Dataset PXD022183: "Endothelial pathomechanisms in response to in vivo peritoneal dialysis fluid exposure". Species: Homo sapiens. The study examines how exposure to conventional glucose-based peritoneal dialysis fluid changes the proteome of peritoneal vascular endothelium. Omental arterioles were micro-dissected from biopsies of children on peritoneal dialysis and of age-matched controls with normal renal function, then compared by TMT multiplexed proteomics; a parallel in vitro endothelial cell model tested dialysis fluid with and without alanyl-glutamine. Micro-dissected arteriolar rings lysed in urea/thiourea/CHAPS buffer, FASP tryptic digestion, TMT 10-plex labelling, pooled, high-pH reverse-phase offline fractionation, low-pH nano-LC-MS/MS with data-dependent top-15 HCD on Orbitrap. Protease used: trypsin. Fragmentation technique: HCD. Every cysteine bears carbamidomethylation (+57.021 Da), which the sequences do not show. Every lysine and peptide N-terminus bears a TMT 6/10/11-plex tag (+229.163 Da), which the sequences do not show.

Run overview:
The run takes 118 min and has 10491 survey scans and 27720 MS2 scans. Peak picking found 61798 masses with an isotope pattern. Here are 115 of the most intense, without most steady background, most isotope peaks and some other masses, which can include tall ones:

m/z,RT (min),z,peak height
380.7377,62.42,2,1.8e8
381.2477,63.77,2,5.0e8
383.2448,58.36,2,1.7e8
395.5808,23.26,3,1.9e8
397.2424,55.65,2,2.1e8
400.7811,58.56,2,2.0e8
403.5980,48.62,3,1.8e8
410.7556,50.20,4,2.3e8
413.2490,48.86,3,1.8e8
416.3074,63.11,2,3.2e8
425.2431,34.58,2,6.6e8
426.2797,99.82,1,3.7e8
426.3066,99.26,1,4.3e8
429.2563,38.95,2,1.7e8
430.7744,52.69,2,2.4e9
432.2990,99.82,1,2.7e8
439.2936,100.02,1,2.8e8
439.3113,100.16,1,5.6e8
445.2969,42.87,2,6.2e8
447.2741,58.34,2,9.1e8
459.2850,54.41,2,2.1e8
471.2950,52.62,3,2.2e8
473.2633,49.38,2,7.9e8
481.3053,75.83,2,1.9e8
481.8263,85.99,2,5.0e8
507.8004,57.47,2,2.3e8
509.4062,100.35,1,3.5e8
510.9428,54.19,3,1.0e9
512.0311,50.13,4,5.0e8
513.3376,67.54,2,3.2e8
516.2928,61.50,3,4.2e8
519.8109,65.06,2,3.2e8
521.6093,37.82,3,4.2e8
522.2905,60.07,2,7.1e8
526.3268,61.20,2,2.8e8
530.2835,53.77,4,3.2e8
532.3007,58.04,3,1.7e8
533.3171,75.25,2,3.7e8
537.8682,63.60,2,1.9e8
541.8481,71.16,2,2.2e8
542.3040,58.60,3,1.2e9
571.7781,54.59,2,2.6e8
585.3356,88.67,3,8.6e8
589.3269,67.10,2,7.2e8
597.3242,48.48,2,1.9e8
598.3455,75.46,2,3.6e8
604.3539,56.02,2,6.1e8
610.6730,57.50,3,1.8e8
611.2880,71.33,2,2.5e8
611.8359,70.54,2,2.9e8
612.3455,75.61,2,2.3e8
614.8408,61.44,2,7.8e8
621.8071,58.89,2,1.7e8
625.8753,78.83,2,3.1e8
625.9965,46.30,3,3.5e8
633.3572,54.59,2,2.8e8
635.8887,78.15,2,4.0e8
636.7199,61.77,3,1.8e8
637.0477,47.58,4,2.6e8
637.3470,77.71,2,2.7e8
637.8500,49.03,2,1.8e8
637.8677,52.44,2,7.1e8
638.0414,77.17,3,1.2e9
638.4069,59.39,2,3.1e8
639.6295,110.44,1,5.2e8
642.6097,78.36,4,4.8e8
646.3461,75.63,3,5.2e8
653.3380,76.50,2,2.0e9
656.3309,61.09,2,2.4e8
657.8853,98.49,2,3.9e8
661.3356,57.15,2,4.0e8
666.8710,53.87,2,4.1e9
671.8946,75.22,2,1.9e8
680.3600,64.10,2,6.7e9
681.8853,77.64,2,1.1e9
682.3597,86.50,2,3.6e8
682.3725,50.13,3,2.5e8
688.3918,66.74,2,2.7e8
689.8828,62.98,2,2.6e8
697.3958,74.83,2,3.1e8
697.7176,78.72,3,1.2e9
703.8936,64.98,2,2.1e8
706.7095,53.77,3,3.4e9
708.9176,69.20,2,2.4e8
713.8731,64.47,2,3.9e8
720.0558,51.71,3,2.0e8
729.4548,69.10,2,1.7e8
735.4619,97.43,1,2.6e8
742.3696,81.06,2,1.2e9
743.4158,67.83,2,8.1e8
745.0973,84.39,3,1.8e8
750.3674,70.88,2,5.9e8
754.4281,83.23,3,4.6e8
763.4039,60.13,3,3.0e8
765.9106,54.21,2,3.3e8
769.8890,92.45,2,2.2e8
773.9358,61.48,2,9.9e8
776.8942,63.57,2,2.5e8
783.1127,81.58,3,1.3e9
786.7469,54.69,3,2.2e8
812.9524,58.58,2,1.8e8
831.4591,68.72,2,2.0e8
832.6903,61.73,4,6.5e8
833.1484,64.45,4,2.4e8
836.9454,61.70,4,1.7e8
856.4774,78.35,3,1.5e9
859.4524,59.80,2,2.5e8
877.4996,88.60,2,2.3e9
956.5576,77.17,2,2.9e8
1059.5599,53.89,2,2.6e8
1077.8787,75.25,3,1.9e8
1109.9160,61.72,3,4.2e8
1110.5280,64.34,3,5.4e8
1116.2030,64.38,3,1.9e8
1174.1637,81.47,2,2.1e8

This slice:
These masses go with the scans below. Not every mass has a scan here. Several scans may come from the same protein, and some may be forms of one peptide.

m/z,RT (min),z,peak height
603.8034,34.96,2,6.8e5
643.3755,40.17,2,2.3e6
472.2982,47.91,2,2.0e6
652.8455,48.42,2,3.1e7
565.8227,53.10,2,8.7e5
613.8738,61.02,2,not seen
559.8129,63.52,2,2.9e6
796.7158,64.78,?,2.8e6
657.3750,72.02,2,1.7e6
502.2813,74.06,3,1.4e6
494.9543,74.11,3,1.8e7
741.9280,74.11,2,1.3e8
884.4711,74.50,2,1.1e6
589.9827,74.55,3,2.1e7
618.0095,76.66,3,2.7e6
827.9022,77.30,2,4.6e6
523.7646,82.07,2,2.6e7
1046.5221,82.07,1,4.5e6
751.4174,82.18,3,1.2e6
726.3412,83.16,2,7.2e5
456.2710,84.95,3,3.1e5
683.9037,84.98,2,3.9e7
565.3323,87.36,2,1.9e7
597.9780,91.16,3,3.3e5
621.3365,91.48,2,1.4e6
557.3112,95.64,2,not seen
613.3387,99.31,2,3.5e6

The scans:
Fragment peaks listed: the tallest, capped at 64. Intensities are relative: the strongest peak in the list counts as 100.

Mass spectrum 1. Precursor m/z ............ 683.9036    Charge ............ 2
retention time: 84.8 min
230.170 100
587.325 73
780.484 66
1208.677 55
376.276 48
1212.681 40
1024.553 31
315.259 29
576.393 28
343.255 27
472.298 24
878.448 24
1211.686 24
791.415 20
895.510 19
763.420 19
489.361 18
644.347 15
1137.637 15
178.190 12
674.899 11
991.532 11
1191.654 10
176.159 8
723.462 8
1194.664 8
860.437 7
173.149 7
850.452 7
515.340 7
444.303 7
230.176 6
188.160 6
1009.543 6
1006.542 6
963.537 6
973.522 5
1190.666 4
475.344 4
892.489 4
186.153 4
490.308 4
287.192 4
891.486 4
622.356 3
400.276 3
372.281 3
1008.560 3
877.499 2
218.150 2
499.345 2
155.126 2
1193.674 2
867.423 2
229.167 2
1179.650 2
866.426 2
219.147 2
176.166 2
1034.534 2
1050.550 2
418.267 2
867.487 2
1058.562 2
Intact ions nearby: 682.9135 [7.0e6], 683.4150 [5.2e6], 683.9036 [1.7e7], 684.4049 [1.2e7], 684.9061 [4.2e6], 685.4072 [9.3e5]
Sequence: IEDGFSLK 99%
Protein: Antithrombin-III (SERPINC1, P01008)
Marked peaks: {"230.170": "cleaved tag", "315.259": "a1", "343.255": "b1", "376.276": "y1", "444.303": "a2", "472.298": "b2", "489.361": "y2", "576.393": "y3", "587.325": "b3", "644.347": "b4", "674.899": "precursor-H2O++", "723.462": "y4", "763.420": "a5", "780.484": "y5", "791.415": "b5", "850.452": "a6", "860.437": "b6-H2O", "877.499": "y6-H2O", "878.448": "b6", "895.510": "y6", "963.537": "a7", "973.522": "b7-H2O", "991.532": "b7", "1006.542": "y7-H2O", "1024.553": "y7"}

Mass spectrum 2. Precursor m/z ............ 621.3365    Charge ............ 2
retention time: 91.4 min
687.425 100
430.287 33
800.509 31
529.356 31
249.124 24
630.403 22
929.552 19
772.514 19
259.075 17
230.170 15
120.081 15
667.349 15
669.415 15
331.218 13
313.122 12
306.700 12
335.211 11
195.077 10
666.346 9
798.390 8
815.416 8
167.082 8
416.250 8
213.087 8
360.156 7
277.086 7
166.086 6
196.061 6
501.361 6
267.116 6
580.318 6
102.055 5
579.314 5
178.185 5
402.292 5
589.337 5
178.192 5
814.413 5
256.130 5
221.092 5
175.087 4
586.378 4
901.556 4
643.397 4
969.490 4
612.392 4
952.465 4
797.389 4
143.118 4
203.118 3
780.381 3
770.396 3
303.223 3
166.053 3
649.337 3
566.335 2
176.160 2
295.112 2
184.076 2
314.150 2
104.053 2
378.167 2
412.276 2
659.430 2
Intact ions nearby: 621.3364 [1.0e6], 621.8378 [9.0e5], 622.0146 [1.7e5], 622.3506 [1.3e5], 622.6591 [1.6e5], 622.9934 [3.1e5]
Sequence: TVVTGIEM(+15.99)F 99%
Protein: Elongation factor Tu, mitochondrial (TUFM, P49411)
Marked peaks: {"102.055": "imm. E", "104.053": "imm. M", "120.081": "imm. F", "166.086": "y1", "230.170": "cleaved tag", "249.124": "y2-CH4SO", "259.075": "EM(+15.99)-H2O internal", "277.086": "EM(+15.99) internal", "295.112": "y2-H2O", "303.223": "a1", "313.122": "y2", "331.218": "b1", "378.167": "y3-CH4SO", "402.292": "a2", "412.276": "b2-H2O", "430.287": "b2", "501.361": "a3", "529.356": "b3", "589.337": "precursor-CH4SO++", "612.392": "b4-H2O", "630.403": "b4", "659.430": "a5", "669.415": "b5-H2O", "687.425": "b5", "772.514": "a6", "800.509": "b6", "901.556": "a7", "929.552": "b7"}

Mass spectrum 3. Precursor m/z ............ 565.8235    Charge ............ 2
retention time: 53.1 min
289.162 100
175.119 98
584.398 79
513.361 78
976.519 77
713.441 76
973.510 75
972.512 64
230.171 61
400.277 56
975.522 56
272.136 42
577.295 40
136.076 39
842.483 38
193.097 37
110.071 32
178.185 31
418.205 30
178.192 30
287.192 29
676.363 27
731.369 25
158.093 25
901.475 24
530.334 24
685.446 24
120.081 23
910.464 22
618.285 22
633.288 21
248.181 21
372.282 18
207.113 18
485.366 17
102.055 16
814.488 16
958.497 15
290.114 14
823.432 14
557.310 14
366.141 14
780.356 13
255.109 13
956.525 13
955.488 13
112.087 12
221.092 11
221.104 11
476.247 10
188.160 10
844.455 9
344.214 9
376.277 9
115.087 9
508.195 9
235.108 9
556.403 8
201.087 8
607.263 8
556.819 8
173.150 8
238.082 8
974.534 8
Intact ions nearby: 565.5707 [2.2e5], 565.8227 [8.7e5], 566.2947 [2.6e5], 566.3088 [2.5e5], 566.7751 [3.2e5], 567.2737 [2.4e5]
Sequence: GLLAEENR 99%
Protein: Nuclear mitotic apparatus protein 1 (NUMA1, Q14980)
Marked peaks: {"102.055": "imm. E", "112.087": "imm. R-NH3", "158.093": "y1-NH3", "175.119": "y1", "201.087": "AE internal", "230.171": "cleaved tag", "272.136": "y2-NH3", "287.192": "b1", "289.162": "y2", "372.282": "a2", "400.277": "b2", "418.205": "y3", "485.366": "a3", "513.361": "b3", "556.403": "a4", "556.819": "precursor-H2O++", "557.310": "precursor-NH3++", "584.398": "b4", "618.285": "y5", "685.446": "a5", "713.441": "b5", "731.369": "y6", "814.488": "a6", "842.483": "b6", "844.455": "y7", "956.525": "b7"}

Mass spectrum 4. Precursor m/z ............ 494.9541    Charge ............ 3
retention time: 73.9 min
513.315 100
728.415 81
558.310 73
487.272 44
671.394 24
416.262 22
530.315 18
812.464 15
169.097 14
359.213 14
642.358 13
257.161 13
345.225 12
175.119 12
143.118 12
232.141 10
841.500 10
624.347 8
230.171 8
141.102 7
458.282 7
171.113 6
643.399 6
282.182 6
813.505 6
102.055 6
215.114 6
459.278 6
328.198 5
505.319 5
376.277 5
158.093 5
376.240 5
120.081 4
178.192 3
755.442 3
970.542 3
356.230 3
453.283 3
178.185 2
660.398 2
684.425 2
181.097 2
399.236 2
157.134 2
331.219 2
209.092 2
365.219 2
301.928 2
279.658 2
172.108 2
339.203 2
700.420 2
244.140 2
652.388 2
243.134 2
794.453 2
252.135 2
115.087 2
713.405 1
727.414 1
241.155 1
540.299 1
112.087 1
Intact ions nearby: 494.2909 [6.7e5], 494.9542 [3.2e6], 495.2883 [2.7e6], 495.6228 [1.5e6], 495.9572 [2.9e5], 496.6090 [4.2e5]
Sequence: EQALGLEPALGR 99%
Protein: Hormone-sensitive lipase (LIPE, Q05469)
Marked peaks: {"102.055": "imm. E", "112.087": "imm. R-NH3", "141.102": "PA-CO internal", "143.118": "LG-CO internal", "158.093": "y1-NH3", "169.097": "PA internal", "171.113": "LG internal", "175.119": "y1", "215.114": "y2-NH3", "230.171": "cleaved tag", "232.141": "y2", "243.134": "LE internal", "257.161": "y5++", "282.182": "PAL internal", "328.198": "y3-NH3", "331.219": "a1", "339.203": "PALG internal", "345.225": "y3", "359.213": "b1", "399.236": "y4-NH3", "416.262": "y4", "459.278": "a2", "487.272": "b2", "513.315": "y5", "530.315": "a3", "540.299": "b3-H2O", "558.310": "b3", "624.347": "y6-H2O", "642.358": "y6", "643.399": "a4", "671.394": "b4", "700.420": "a5", "728.415": "b5", "755.442": "y7", "794.453": "y8-H2O", "812.464": "y8", "813.505": "a6", "841.500": "b6", "970.542": "b7"}

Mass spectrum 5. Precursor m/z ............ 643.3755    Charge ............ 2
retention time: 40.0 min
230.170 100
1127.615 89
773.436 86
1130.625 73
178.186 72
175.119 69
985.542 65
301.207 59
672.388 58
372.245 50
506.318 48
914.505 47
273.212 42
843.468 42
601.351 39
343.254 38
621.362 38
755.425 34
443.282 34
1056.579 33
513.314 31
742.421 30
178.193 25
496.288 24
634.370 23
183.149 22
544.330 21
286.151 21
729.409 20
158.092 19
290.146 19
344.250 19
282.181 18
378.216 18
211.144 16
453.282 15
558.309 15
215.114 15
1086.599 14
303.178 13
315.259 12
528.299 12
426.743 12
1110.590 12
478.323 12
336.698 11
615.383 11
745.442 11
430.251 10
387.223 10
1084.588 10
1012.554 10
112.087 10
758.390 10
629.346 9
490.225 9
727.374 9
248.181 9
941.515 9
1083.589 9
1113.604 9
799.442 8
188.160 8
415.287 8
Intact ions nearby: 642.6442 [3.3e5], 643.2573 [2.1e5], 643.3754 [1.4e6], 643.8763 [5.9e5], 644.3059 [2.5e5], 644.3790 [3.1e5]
Sequence: AAATGATPIAGR 99%
Protein: Small ribosomal subunit protein uS2B (RPSA2, A0A8I5KQE6) (or a close relative)
Marked peaks: {"112.087": "imm. R-NH3", "158.092": "y1-NH3", "175.119": "y1", "183.149": "PI-CO internal", "211.144": "PI internal", "215.114": "y2-NH3", "230.170": "cleaved tag", "273.212": "a1", "282.181": "PIA internal", "286.151": "y3-NH3", "301.207": "b1", "303.178": "y3", "344.250": "a2", "372.245": "b2", "415.287": "a3", "443.282": "b3", "496.288": "y5-NH3", "513.314": "y5", "544.330": "b4", "601.351": "b5", "634.370": "precursor-H2O++", "672.388": "b6", "742.421": "y8", "745.442": "a7", "755.425": "b7-H2O", "773.436": "b7", "843.468": "y9", "914.505": "y10", "985.542": "y11"}

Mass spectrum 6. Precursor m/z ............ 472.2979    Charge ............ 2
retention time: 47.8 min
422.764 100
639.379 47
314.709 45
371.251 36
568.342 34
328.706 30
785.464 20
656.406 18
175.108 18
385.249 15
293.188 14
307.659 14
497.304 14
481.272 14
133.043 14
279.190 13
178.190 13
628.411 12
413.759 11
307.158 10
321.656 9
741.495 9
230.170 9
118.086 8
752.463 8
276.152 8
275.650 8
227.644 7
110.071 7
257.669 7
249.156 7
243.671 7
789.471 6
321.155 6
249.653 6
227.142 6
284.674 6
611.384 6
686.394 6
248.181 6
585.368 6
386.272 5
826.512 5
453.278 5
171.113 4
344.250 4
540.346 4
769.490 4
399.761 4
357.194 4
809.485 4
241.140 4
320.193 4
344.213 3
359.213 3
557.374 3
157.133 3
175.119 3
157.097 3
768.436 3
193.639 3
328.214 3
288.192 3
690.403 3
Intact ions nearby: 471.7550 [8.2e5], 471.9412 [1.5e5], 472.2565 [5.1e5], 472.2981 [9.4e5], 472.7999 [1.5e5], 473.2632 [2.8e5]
Sequence: RQAALGV 95%
Protein: Glutathione peroxidase 3 (GPX3, P22352)
Marked peaks: {"118.086": "y1", "157.097": "y2-H2O", "175.108": "y2", "230.170": "cleaved tag", "288.192": "y3", "320.193": "b4-NH3++", "328.706": "b4++", "385.249": "b5++", "386.272": "b1", "413.759": "b6++", "497.304": "b2-NH3", "557.374": "a3", "568.342": "b3-NH3", "585.368": "b3", "628.411": "a4", "639.379": "b4-NH3", "656.406": "b4", "741.495": "a5", "752.463": "b5-NH3", "769.490": "b5", "809.485": "b6-NH3", "826.512": "b6"}

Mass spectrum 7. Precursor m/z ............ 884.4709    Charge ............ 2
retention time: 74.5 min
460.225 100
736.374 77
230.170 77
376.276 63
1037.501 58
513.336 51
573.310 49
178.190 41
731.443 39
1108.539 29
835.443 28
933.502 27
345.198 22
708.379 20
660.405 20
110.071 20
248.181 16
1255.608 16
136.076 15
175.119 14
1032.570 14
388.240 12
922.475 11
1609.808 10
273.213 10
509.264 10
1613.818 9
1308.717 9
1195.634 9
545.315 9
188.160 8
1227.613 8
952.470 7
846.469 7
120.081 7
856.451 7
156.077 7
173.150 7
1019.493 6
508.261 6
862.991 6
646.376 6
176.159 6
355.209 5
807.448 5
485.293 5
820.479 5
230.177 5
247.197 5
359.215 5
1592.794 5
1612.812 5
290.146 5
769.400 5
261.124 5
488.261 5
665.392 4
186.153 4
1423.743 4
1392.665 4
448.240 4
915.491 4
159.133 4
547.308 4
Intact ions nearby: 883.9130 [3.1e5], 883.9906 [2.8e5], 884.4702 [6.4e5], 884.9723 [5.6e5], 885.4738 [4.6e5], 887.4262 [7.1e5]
Sequence: DDLYVSDAFHK 99%
Protein: Antithrombin-III (SERPINC1, P01008)
Marked peaks: {"110.071": "imm. H", "120.081": "imm. F", "136.076": "imm. Y", "230.170": "cleaved tag", "345.198": "b1", "376.276": "y1", "460.225": "b2", "513.336": "y2", "545.315": "a3", "573.310": "b3", "660.405": "y3", "708.379": "a4", "731.443": "y4", "736.374": "b4", "807.448": "a5", "835.443": "b5", "846.469": "y5", "915.491": "y6-H2O", "922.475": "b6", "933.502": "y6", "1019.493": "b7-H2O", "1032.570": "y7", "1037.501": "b7", "1108.539": "b8", "1195.634": "y8", "1227.613": "a9", "1255.608": "b9", "1308.717": "y9", "1392.665": "b10", "1423.743": "y10"}

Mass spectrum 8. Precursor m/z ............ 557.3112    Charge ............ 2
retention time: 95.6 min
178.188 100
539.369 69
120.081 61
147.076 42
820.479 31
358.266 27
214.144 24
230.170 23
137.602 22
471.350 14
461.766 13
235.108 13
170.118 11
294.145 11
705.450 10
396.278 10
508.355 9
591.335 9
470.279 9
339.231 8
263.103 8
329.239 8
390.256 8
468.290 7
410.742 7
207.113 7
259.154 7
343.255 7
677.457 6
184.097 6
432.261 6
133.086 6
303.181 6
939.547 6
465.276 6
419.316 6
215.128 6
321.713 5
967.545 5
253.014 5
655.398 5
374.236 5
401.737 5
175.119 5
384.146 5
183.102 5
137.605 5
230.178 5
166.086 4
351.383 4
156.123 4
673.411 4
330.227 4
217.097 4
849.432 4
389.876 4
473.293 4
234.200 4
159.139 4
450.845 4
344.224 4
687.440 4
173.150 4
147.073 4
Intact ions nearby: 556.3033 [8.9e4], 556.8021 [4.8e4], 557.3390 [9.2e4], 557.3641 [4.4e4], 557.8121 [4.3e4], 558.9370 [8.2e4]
Sequence: unknown

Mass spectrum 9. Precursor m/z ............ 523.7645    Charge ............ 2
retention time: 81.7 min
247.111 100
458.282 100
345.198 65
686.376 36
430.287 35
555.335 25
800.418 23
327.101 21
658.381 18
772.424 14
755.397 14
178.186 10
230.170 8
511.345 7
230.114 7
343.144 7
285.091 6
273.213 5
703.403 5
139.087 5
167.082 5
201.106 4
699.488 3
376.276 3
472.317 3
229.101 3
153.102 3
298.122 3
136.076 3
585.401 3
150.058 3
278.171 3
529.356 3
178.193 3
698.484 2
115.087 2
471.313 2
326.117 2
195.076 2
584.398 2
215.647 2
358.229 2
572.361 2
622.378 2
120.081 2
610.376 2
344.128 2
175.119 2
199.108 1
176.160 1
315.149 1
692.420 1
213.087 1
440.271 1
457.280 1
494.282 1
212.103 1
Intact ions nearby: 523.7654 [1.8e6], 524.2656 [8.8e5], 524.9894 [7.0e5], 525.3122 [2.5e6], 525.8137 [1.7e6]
Sequence: DIPMNPM 99%
Protein: Antithrombin-III (SERPINC1, P01008)
Marked peaks: {"150.058": "y1", "212.103": "NP internal", "229.101": "y2-H2O", "230.170": "cleaved tag", "247.111": "y2", "343.144": "y3-H2O", "344.128": "y3-NH3", "345.198": "b1", "430.287": "a2", "440.271": "b2-H2O", "458.282": "b2", "555.335": "b3", "658.381": "a4", "686.376": "b4", "772.424": "a5", "800.418": "b5"}

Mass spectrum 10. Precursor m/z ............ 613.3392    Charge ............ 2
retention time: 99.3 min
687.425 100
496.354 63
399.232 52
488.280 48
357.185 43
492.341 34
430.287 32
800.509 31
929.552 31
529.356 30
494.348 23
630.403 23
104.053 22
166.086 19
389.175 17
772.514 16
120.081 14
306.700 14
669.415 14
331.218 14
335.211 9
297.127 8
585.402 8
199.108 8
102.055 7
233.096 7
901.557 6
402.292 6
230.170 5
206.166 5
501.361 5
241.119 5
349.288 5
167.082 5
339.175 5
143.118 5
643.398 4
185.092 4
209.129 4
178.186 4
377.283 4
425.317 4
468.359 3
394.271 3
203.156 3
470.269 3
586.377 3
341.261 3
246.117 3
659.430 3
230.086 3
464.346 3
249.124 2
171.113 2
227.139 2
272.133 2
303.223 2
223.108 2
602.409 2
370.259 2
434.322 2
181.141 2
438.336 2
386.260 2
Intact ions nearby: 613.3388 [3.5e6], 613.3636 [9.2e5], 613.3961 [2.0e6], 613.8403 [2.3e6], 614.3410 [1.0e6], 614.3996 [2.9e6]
Compared with scan 2, this peptide measures about 15.99 Da lighter. Shared peaks include that scan's b1, b2, b3, b4, b5, b6, b7 and y1. Moved by the same mass: scan 2's y2 to 297.127.
Sequence: TVVTGIEMF 99%
Protein: Elongation factor Tu, mitochondrial (TUFM, P49411)
Marked peaks: {"102.055": "imm. E", "104.053": "imm. M", "120.081": "imm. F", "143.118": "GI-CO internal", "166.086": "y1", "171.113": "GI internal", "230.170": "cleaved tag", "297.127": "y2", "303.223": "a1", "331.218": "b1", "402.292": "a2", "430.287": "b2", "501.361": "a3", "529.356": "b3", "602.409": "a4", "630.403": "b4", "659.430": "a5", "669.415": "b5-H2O", "687.425": "b5", "772.514": "a6", "800.509": "b6", "901.557": "a7", "929.552": "b7"}

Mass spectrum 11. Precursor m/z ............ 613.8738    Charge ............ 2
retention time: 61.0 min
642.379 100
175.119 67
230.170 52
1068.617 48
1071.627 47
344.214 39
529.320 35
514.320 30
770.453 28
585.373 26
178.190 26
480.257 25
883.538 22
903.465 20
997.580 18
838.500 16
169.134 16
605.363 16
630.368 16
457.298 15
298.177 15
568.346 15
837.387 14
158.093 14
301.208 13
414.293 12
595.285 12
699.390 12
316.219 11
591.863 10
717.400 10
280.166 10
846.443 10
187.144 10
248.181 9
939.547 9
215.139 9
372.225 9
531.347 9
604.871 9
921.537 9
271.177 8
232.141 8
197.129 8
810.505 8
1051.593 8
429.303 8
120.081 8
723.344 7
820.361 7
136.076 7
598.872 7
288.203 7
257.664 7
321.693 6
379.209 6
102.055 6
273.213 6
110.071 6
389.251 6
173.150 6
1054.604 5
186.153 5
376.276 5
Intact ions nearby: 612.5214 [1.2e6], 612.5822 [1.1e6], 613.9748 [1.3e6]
Sequence: NLGQPVTLR 99%
Protein: Hormone-sensitive lipase (LIPE, Q05469)
Marked peaks: {"158.093": "y1-NH3", "169.134": "PV-CO internal", "175.119": "y1", "187.144": "TL-CO internal", "197.129": "PV internal", "215.139": "TL internal", "230.170": "cleaved tag", "271.177": "y2-NH3", "280.166": "PVT-H2O internal", "288.203": "y2", "298.177": "PVT internal", "316.219": "a1", "344.214": "b1", "372.225": "y3-NH3", "389.251": "y3", "429.303": "a2", "457.298": "b2", "514.320": "b3", "568.346": "y5-NH3", "585.373": "y5", "604.871": "precursor-H2O++", "605.363": "precursor-NH3++", "642.379": "b4", "770.453": "y7", "810.505": "a6", "838.500": "b6", "883.538": "y8", "921.537": "b7-H2O", "939.547": "b7"}

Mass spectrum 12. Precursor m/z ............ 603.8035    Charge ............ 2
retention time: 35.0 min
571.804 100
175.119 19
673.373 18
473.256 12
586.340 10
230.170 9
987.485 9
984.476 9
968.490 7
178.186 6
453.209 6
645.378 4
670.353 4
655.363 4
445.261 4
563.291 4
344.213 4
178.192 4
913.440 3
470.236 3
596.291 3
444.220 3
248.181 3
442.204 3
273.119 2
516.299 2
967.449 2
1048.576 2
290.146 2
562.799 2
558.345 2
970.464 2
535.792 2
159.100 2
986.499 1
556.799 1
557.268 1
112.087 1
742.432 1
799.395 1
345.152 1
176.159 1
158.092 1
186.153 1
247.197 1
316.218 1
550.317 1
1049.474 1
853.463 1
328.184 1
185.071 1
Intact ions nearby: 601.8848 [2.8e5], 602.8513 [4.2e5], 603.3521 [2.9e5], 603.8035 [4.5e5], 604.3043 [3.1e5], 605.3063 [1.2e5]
Sequence: NELSPM(+15.99)DR 85%
Protein: Hormone-sensitive lipase (LIPE, Q05469)
Marked peaks: {"112.087": "imm. R-NH3", "158.092": "y1-NH3", "175.119": "y1", "230.170": "cleaved tag", "273.119": "y2-NH3", "290.146": "y2", "316.218": "a1", "344.213": "b1", "445.261": "a2", "470.236": "y4-CH4SO", "473.256": "b2", "557.268": "y5-CH4SO", "558.345": "a3", "571.804": "precursor-CH4SO++", "586.340": "b3", "645.378": "a4", "655.363": "b4-H2O", "670.353": "y6-CH4SO", "673.373": "b4", "799.395": "y7-CH4SO", "853.463": "b6-CH4SO", "968.490": "b7-CH4SO"}

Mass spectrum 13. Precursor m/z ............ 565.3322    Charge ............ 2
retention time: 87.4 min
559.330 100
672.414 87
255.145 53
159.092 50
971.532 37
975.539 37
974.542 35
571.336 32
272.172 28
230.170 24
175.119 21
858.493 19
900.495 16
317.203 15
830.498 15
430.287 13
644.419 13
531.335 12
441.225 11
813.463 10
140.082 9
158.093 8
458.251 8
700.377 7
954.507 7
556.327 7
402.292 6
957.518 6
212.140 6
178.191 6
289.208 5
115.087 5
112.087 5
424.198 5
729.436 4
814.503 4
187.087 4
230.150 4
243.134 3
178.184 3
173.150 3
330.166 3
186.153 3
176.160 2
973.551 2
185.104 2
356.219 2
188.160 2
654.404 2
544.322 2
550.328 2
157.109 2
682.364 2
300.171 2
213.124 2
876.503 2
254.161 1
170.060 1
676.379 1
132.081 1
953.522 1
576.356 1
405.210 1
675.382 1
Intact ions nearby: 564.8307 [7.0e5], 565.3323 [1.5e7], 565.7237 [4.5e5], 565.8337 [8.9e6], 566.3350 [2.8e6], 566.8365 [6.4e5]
Sequence: SLELWPR 99%
Protein: Hormone-sensitive lipase (LIPE, Q05469)
Marked peaks: {"112.087": "imm. R-NH3", "157.109": "y1-H2O", "158.093": "y1-NH3", "159.092": "imm. W", "175.119": "y1", "230.170": "cleaved tag", "243.134": "LE internal", "254.161": "y2-H2O", "255.145": "y2-NH3", "272.172": "y2", "289.208": "a1", "300.171": "LW internal", "317.203": "b1", "356.219": "LEL internal", "402.292": "a2", "430.287": "b2", "441.225": "y3-NH3", "458.251": "y3", "531.335": "a3", "556.327": "precursor-H2O++", "559.330": "b3", "571.336": "y4", "644.419": "a4", "654.404": "b4-H2O", "672.414": "b4", "682.364": "y5-H2O", "700.377": "y5", "813.463": "y6", "830.498": "a5", "858.493": "b5"}

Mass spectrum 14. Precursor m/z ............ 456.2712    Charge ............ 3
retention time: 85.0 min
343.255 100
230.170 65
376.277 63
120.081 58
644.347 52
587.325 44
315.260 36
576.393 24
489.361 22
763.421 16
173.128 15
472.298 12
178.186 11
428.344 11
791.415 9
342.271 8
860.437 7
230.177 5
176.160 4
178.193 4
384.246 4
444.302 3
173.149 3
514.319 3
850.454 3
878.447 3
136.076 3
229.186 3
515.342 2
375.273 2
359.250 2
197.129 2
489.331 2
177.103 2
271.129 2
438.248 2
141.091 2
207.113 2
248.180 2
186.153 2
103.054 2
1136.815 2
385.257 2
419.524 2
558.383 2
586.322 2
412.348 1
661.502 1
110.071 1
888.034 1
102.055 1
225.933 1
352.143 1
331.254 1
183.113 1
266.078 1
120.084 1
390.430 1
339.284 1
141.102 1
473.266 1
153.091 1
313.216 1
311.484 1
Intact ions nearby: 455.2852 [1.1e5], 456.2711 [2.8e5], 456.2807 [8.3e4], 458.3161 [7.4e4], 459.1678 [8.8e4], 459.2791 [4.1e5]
The same neutral mass as scan 1, in a different charge state and at about the same time. The peaks in common include scan 1's b2, b3, b4, b5, b6, y1, y2 and y3.
Sequence: IEDGFSLK 99%
Protein: Antithrombin-III (SERPINC1, P01008)
Marked peaks: {"102.055": "imm. E", "120.081": "imm. F", "230.170": "cleaved tag", "315.260": "a1", "343.255": "b1", "359.250": "y1-NH3", "376.277": "y1", "444.302": "a2", "472.298": "b2", "489.361": "y2", "558.383": "y3-H2O", "576.393": "y3", "587.325": "b3", "644.347": "b4", "763.421": "a5", "791.415": "b5", "850.454": "a6", "860.437": "b6-H2O", "878.447": "b6"}

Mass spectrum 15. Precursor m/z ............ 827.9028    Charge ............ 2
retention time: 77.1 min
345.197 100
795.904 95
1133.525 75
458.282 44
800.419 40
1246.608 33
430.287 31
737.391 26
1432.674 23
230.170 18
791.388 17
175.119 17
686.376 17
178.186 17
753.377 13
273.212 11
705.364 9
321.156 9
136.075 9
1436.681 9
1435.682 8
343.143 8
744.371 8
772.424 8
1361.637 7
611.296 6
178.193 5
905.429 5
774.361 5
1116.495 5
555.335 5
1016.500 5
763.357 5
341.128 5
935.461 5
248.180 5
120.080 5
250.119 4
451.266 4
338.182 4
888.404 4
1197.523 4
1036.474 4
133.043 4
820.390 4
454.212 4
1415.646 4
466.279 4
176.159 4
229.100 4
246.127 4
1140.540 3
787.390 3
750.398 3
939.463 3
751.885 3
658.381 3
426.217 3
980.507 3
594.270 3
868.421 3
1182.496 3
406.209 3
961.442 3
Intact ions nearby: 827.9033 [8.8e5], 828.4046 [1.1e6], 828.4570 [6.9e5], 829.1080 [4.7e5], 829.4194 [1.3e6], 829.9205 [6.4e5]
Compared with scan 9, this peptide measures about 608.28 Da heavier. Shared peaks include that scan's b1, b2, b3, b4 and b5.
Sequence: DIPMNPM(+15.99)CIYR 99%
Protein: Antithrombin-III (SERPINC1, P01008)
Marked peaks: {"133.043": "imm. C(cam)", "136.075": "imm. Y", "175.119": "y1", "230.170": "cleaved tag", "321.156": "y2-NH3", "338.182": "y2", "343.143": "PMN internal", "345.197": "b1", "430.287": "a2", "451.266": "y3", "458.282": "b2", "555.335": "b3", "594.270": "y4-NH3", "611.296": "y4", "658.381": "a4", "686.376": "b4", "772.424": "a5", "791.388": "y6-CH4SO", "795.904": "precursor-CH4SO++", "800.419": "b5", "905.429": "y7-CH4SO", "980.507": "b7-CH4SO", "1036.474": "y8-CH4SO", "1133.525": "y9-CH4SO", "1140.540": "b8-CH4SO", "1197.523": "y9", "1246.608": "y10-CH4SO"}

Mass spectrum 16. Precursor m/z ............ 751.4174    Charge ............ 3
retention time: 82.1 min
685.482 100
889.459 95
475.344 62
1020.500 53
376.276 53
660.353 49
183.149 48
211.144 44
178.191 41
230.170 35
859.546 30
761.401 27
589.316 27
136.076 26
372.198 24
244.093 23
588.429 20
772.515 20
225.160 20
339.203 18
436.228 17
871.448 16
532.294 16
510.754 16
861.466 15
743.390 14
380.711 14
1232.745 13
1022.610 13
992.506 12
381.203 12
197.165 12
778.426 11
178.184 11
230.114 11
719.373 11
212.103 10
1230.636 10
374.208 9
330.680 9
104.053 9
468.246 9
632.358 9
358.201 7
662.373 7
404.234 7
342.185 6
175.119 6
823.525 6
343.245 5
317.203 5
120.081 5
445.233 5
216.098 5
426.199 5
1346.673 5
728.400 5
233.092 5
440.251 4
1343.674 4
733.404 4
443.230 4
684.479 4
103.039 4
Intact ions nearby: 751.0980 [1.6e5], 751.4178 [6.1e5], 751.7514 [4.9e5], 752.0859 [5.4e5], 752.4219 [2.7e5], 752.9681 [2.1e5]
Sequence: SSQGATQMPLYSSPIVK 99%
Protein: Hormone-sensitive lipase (LIPE, Q05469)
Marked peaks: {"104.053": "imm. M", "136.076": "imm. Y", "183.149": "PL-CO internal", "211.144": "PL internal", "212.103": "TQ-H2O internal", "216.098": "SQ internal", "230.114": "TQ internal", "230.170": "cleaved tag", "317.203": "b1", "342.185": "MPL internal", "343.245": "y4++", "374.208": "PLY internal", "376.276": "y1", "404.234": "b2", "475.344": "y2", "532.294": "b3", "588.429": "y3", "589.316": "b4", "632.358": "a5", "660.353": "b5", "685.482": "y4", "733.404": "a6", "743.390": "b6-H2O", "761.401": "b6", "772.515": "y5", "859.546": "y6", "861.466": "a7", "871.448": "b7-H2O", "889.459": "b7", "992.506": "a8", "1020.500": "b8", "1022.610": "y7", "1230.636": "b10", "1232.745": "y9"}

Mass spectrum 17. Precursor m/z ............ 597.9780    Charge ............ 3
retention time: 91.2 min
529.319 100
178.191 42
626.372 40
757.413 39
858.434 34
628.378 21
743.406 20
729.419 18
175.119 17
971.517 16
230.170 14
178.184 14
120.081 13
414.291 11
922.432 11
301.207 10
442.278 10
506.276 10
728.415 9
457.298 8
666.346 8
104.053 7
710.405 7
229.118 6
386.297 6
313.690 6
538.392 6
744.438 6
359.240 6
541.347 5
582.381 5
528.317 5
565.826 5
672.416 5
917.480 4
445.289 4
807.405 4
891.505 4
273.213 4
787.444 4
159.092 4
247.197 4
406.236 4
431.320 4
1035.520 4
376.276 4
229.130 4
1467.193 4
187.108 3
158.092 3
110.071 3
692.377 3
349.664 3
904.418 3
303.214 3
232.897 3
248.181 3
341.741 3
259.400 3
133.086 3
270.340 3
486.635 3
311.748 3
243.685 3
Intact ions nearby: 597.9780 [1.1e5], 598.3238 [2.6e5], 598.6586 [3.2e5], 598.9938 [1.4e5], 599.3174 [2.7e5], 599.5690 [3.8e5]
Sequence: ALDPMLDDSVM(+15.99)LAR 99%
Protein: Hormone-sensitive lipase (LIPE, Q05469)
Marked peaks: {"104.053": "imm. M", "158.092": "y1-NH3", "175.119": "y1", "187.108": "SV internal", "229.118": "LD internal", "229.130": "y2-NH3", "230.170": "cleaved tag", "273.213": "a1", "301.207": "b1", "359.240": "y3", "386.297": "a2", "414.291": "b2", "442.278": "y4-CH4SO", "506.276": "y4", "529.319": "b3", "541.347": "y5-CH4SO", "626.372": "b4", "628.378": "y6-CH4SO", "692.377": "y6", "729.419": "a5", "743.406": "y7-CH4SO", "757.413": "b5", "807.405": "y7", "858.434": "y8-CH4SO", "904.418": "y8-H2O", "922.432": "y8", "971.517": "y9-CH4SO", "1035.520": "y9"}

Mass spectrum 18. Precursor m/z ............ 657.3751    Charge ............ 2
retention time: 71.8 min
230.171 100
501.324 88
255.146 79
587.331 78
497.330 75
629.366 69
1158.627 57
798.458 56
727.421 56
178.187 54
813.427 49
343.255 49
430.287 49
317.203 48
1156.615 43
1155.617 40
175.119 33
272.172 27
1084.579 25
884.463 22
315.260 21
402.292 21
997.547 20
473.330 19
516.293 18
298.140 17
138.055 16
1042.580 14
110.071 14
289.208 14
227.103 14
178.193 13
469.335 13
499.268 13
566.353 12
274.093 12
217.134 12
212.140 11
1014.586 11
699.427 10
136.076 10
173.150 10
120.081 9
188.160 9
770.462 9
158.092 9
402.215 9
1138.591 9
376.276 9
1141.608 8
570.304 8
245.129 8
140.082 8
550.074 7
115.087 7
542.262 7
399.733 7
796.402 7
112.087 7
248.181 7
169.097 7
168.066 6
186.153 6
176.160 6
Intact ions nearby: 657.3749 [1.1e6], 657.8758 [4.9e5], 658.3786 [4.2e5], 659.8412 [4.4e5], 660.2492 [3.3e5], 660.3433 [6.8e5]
Sequence: SLAPEAPFPR 99%
Protein: Hormone-sensitive lipase (LIPE, Q05469)
Marked peaks: {"112.087": "imm. R-NH3", "120.081": "imm. F", "158.092": "y1-NH3", "169.097": "AP internal", "175.119": "y1", "217.134": "PF-CO internal", "227.103": "PE internal", "230.171": "cleaved tag", "245.129": "PF internal", "255.146": "y2-NH3", "272.172": "y2", "289.208": "a1", "298.140": "APE internal", "317.203": "b1", "402.215": "y3-NH3", "402.292": "a2", "430.287": "b2", "473.330": "a3", "501.324": "b3", "516.293": "y4", "542.262": "PEAPF internal", "570.304": "y5-NH3", "587.331": "y5", "699.427": "a5", "727.421": "b5", "770.462": "a6", "796.402": "y7-NH3", "798.458": "b6", "813.427": "y7", "884.463": "y8", "997.547": "y9", "1014.586": "a8", "1042.580": "b8"}

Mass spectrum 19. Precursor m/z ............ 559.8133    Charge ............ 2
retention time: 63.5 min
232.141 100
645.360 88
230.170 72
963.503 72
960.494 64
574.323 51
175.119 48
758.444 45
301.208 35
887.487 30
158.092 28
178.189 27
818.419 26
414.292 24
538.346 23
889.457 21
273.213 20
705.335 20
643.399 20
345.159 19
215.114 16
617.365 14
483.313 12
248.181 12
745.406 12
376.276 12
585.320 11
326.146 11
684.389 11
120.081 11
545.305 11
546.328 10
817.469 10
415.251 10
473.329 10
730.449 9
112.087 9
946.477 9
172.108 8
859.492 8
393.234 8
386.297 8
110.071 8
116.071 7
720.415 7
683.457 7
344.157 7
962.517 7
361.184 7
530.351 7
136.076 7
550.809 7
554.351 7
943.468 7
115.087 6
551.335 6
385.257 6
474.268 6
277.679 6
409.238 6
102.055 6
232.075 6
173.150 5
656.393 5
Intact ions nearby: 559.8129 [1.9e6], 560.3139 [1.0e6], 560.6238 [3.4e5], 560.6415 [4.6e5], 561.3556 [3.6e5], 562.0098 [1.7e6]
Sequence: ALCALEGR 99%
Protein: Elongation factor Tu, mitochondrial (TUFM, P49411)
Marked peaks: {"102.055": "imm. E", "112.087": "imm. R-NH3", "158.092": "y1-NH3", "175.119": "y1", "215.114": "y2-NH3", "230.170": "cleaved tag", "232.075": "CA internal", "232.141": "y2", "273.213": "a1", "301.208": "b1", "344.157": "y3-NH3", "345.159": "LCA internal", "361.184": "y3", "386.297": "a2", "414.292": "b2", "474.268": "y4", "545.305": "y5", "546.328": "a3", "550.809": "precursor-H2O++", "574.323": "b3", "617.365": "a4", "645.360": "b4", "705.335": "y6", "730.449": "a5", "758.444": "b5", "818.419": "y7", "859.492": "a6", "887.487": "b6"}

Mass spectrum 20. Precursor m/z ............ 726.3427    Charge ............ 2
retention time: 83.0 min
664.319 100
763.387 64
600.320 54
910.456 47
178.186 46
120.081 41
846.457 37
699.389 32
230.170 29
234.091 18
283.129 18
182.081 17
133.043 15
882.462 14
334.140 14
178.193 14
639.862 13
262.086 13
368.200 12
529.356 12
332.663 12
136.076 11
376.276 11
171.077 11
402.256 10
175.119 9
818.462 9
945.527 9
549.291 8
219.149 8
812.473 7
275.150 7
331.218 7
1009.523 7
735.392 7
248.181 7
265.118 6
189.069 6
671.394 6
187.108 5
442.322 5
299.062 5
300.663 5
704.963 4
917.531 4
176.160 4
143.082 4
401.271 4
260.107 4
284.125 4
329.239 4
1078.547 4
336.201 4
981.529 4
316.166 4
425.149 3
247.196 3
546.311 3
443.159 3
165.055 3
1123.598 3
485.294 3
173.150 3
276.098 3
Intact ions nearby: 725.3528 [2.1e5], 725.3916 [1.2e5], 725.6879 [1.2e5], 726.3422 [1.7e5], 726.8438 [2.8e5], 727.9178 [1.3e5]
Sequence: TAM(+15.99)DVFVCTY 99%
Protein: Vitamin D-binding protein (GC, P02774)
Marked peaks: {"120.081": "imm. F", "133.043": "imm. C(cam)", "136.076": "imm. Y", "182.081": "y1", "230.170": "cleaved tag", "265.118": "y2-H2O", "283.129": "y2", "331.218": "b1", "402.256": "b2", "425.149": "y3-H2O", "443.159": "y3", "485.294": "b3-CH4SO", "549.291": "b3", "600.320": "b4-CH4SO", "664.319": "b4", "699.389": "b5-CH4SO", "735.392": "a5", "763.387": "b5", "846.457": "b6-CH4SO", "882.462": "a6", "910.456": "b6", "945.527": "b7-CH4SO", "981.529": "a7", "1009.523": "b7"}

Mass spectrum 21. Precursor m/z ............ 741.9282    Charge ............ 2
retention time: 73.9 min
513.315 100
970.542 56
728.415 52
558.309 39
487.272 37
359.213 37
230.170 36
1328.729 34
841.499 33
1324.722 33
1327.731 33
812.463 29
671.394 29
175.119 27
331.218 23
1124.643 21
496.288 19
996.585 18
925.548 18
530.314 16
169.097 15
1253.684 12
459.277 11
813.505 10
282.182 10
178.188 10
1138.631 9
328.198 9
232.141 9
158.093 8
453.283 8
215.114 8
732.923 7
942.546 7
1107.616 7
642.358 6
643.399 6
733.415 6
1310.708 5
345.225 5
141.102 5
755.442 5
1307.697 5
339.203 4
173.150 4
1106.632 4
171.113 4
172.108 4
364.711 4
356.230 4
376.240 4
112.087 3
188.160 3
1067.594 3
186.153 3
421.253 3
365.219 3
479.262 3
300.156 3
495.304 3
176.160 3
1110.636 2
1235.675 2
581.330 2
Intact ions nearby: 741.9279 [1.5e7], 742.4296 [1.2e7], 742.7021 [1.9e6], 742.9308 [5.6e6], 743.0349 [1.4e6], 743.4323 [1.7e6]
Same neutral mass as scan 4, at another charge and at about the same time. Shared peaks include that scan's b7, y1, y2, y3, y5, y6, y7 and y8.
Sequence: EQALGLEPALGR 99%
Protein: Hormone-sensitive lipase (LIPE, Q05469)
Marked peaks: {"112.087": "imm. R-NH3", "141.102": "PA-CO internal", "158.093": "y1-NH3", "169.097": "PA internal", "171.113": "LG internal", "175.119": "y1", "215.114": "y2-NH3", "230.170": "cleaved tag", "232.141": "y2", "282.182": "PAL internal", "300.156": "GLE internal", "328.198": "y3-NH3", "331.218": "a1", "339.203": "PALG internal", "345.225": "y3", "359.213": "b1", "459.277": "a2", "487.272": "b2", "496.288": "y5-NH3", "513.315": "y5", "530.314": "a3", "558.309": "b3", "642.358": "y6", "643.399": "a4", "671.394": "b4", "728.415": "b5", "732.923": "precursor-H2O++", "733.415": "precursor-NH3++", "755.442": "y7", "812.463": "y8", "813.505": "a6", "841.499": "b6", "925.548": "y9", "942.546": "a7", "970.542": "b7", "996.585": "y10", "1067.594": "b8", "1106.632": "y11-H2O", "1107.616": "y11-NH3", "1110.636": "a9", "1124.643": "y11", "1138.631": "b9"}

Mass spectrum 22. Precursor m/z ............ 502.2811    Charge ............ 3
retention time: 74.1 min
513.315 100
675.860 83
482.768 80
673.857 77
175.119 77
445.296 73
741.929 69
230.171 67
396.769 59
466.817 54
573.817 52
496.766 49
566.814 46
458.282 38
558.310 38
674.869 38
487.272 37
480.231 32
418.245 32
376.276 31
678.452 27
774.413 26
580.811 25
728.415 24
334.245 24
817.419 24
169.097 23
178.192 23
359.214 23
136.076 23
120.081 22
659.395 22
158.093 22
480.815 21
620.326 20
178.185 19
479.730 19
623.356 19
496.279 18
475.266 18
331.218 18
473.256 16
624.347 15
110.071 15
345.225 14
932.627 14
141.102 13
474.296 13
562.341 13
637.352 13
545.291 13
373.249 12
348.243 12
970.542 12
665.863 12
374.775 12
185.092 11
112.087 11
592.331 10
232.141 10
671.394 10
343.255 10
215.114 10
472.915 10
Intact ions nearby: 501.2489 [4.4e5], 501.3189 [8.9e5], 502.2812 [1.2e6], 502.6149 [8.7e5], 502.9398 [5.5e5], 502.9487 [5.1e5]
Relative to scan 21, this peptide measures about 21.98 Da heavier. Recurring here: that scan's b2, b3, b4, b5, y1, y2, y3 and y5.
Sequence: EQALGLEPALGR plus a sodium ion in place of a proton (+21.982 Da), site not determined 90%
Protein: Hormone-sensitive lipase (LIPE, Q05469)
Marked peaks: {"112.087": "imm. R-NH3", "158.093": "y1-NH3", "175.119": "y1", "215.114": "y2-NH3", "230.171": "cleaved tag", "232.141": "y2", "331.218": "a1", "345.225": "y3", "359.214": "b1", "487.272": "b2", "496.279": "precursor-H2O+++", "513.315": "y5", "558.310": "b3", "573.817": "y11++", "671.394": "b4", "728.415": "b5", "817.419": "y8-NH3"}

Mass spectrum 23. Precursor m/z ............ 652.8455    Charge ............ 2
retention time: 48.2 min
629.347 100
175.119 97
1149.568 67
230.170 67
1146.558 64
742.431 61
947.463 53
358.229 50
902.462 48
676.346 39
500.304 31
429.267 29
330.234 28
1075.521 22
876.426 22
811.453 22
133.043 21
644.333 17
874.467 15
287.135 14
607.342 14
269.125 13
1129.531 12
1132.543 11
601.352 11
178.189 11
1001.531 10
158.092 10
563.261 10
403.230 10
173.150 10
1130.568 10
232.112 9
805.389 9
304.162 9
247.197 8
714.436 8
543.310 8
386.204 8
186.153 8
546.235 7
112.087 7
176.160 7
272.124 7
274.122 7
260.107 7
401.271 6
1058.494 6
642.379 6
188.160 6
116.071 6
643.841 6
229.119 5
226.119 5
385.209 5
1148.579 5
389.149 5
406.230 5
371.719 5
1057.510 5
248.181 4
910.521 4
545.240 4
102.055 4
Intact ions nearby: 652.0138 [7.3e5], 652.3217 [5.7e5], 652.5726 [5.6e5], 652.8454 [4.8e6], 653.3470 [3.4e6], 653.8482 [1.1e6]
Sequence: QAAELCVER 99%
Protein: Hormone-sensitive lipase (LIPE, Q05469)
Marked peaks: {"102.055": "imm. E", "112.087": "imm. R-NH3", "133.043": "imm. C(cam)", "158.092": "y1-NH3", "175.119": "y1", "229.119": "VE internal", "230.170": "cleaved tag", "232.112": "CV-CO internal", "260.107": "CV internal", "272.124": "AAE internal", "274.122": "LC internal", "287.135": "y2-NH3", "304.162": "y2", "330.234": "a1", "358.229": "b1", "385.209": "AAEL internal", "386.204": "y3-NH3", "389.149": "CVE internal", "401.271": "a2", "403.230": "y3", "429.267": "b2", "500.304": "b3", "546.235": "y4-NH3", "563.261": "y4", "601.352": "a4", "629.347": "b4", "643.841": "precursor-H2O++", "644.333": "precursor-NH3++", "676.346": "y5", "714.436": "a5", "742.431": "b5", "805.389": "y6", "874.467": "a6", "876.426": "y7", "902.462": "b6", "947.463": "y8", "1001.531": "b7", "1130.568": "b8"}

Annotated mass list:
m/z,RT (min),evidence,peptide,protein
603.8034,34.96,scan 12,NELSPM(+15.99)DR,LIPE
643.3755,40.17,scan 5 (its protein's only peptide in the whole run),AAATGATPIAGR,RPSA2 (or a close relative) (rests on one peptide)
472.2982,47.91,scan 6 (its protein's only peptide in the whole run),RQAALGV,GPX3 (rests on one peptide)
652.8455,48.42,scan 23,QAAELCVER,LIPE
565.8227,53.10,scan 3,GLLAEENR,NUMA1
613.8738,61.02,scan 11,NLGQPVTLR,LIPE
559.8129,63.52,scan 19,ALCALEGR,TUFM
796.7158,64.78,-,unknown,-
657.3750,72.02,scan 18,SLAPEAPFPR,LIPE
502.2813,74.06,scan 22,EQALGLEPALGR with a sodium ion in place of a proton (+21.982 Da) (unlocalised),LIPE
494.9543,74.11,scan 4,EQALGLEPALGR,LIPE
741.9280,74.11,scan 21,EQALGLEPALGR,LIPE
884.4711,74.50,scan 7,DDLYVSDAFHK,SERPINC1
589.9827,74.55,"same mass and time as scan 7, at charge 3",DDLYVSDAFHK,SERPINC1
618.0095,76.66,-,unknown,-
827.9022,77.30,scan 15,DIPMNPM(+15.99)CIYR,SERPINC1
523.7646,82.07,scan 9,DIPMNPM,SERPINC1
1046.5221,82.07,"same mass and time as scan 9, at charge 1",DIPMNPM,SERPINC1
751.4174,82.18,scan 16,SSQGATQMPLYSSPIVK,LIPE
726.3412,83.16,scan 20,TAM(+15.99)DVFVCTY,GC
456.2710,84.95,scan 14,IEDGFSLK,SERPINC1
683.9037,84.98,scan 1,IEDGFSLK,SERPINC1
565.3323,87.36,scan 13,SLELWPR,LIPE
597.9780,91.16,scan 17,ALDPMLDDSVM(+15.99)LAR,LIPE
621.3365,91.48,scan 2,TVVTGIEM(+15.99)F,TUFM
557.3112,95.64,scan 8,unknown,-
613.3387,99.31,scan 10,TVVTGIEMF,TUFM

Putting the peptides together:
- Scans 1, 7, 9, 14 and 15: 4 peptides of Antithrombin-III (SERPINC1, P01008). These scans cover residues 46-56, 357-364 and 392-402 of its 464 residues.
- Scans 2, 10 and 19: 2 peptides of Elongation factor Tu, mitochondrial (TUFM, P49411). These scans cover residues 223-230 and 304-312 of its 455 residues.
- Scans 4, 11, 12, 13, 16, 17, 18, 21, 22 and 23: 8 peptides of Hormone-sensitive lipase (LIPE, Q05469). These scans cover residues 343-354, 630-636, 684-693, 926-933, 950-966, 992-1005, 1009-1017 and 1038-1046 of its 1076 residues.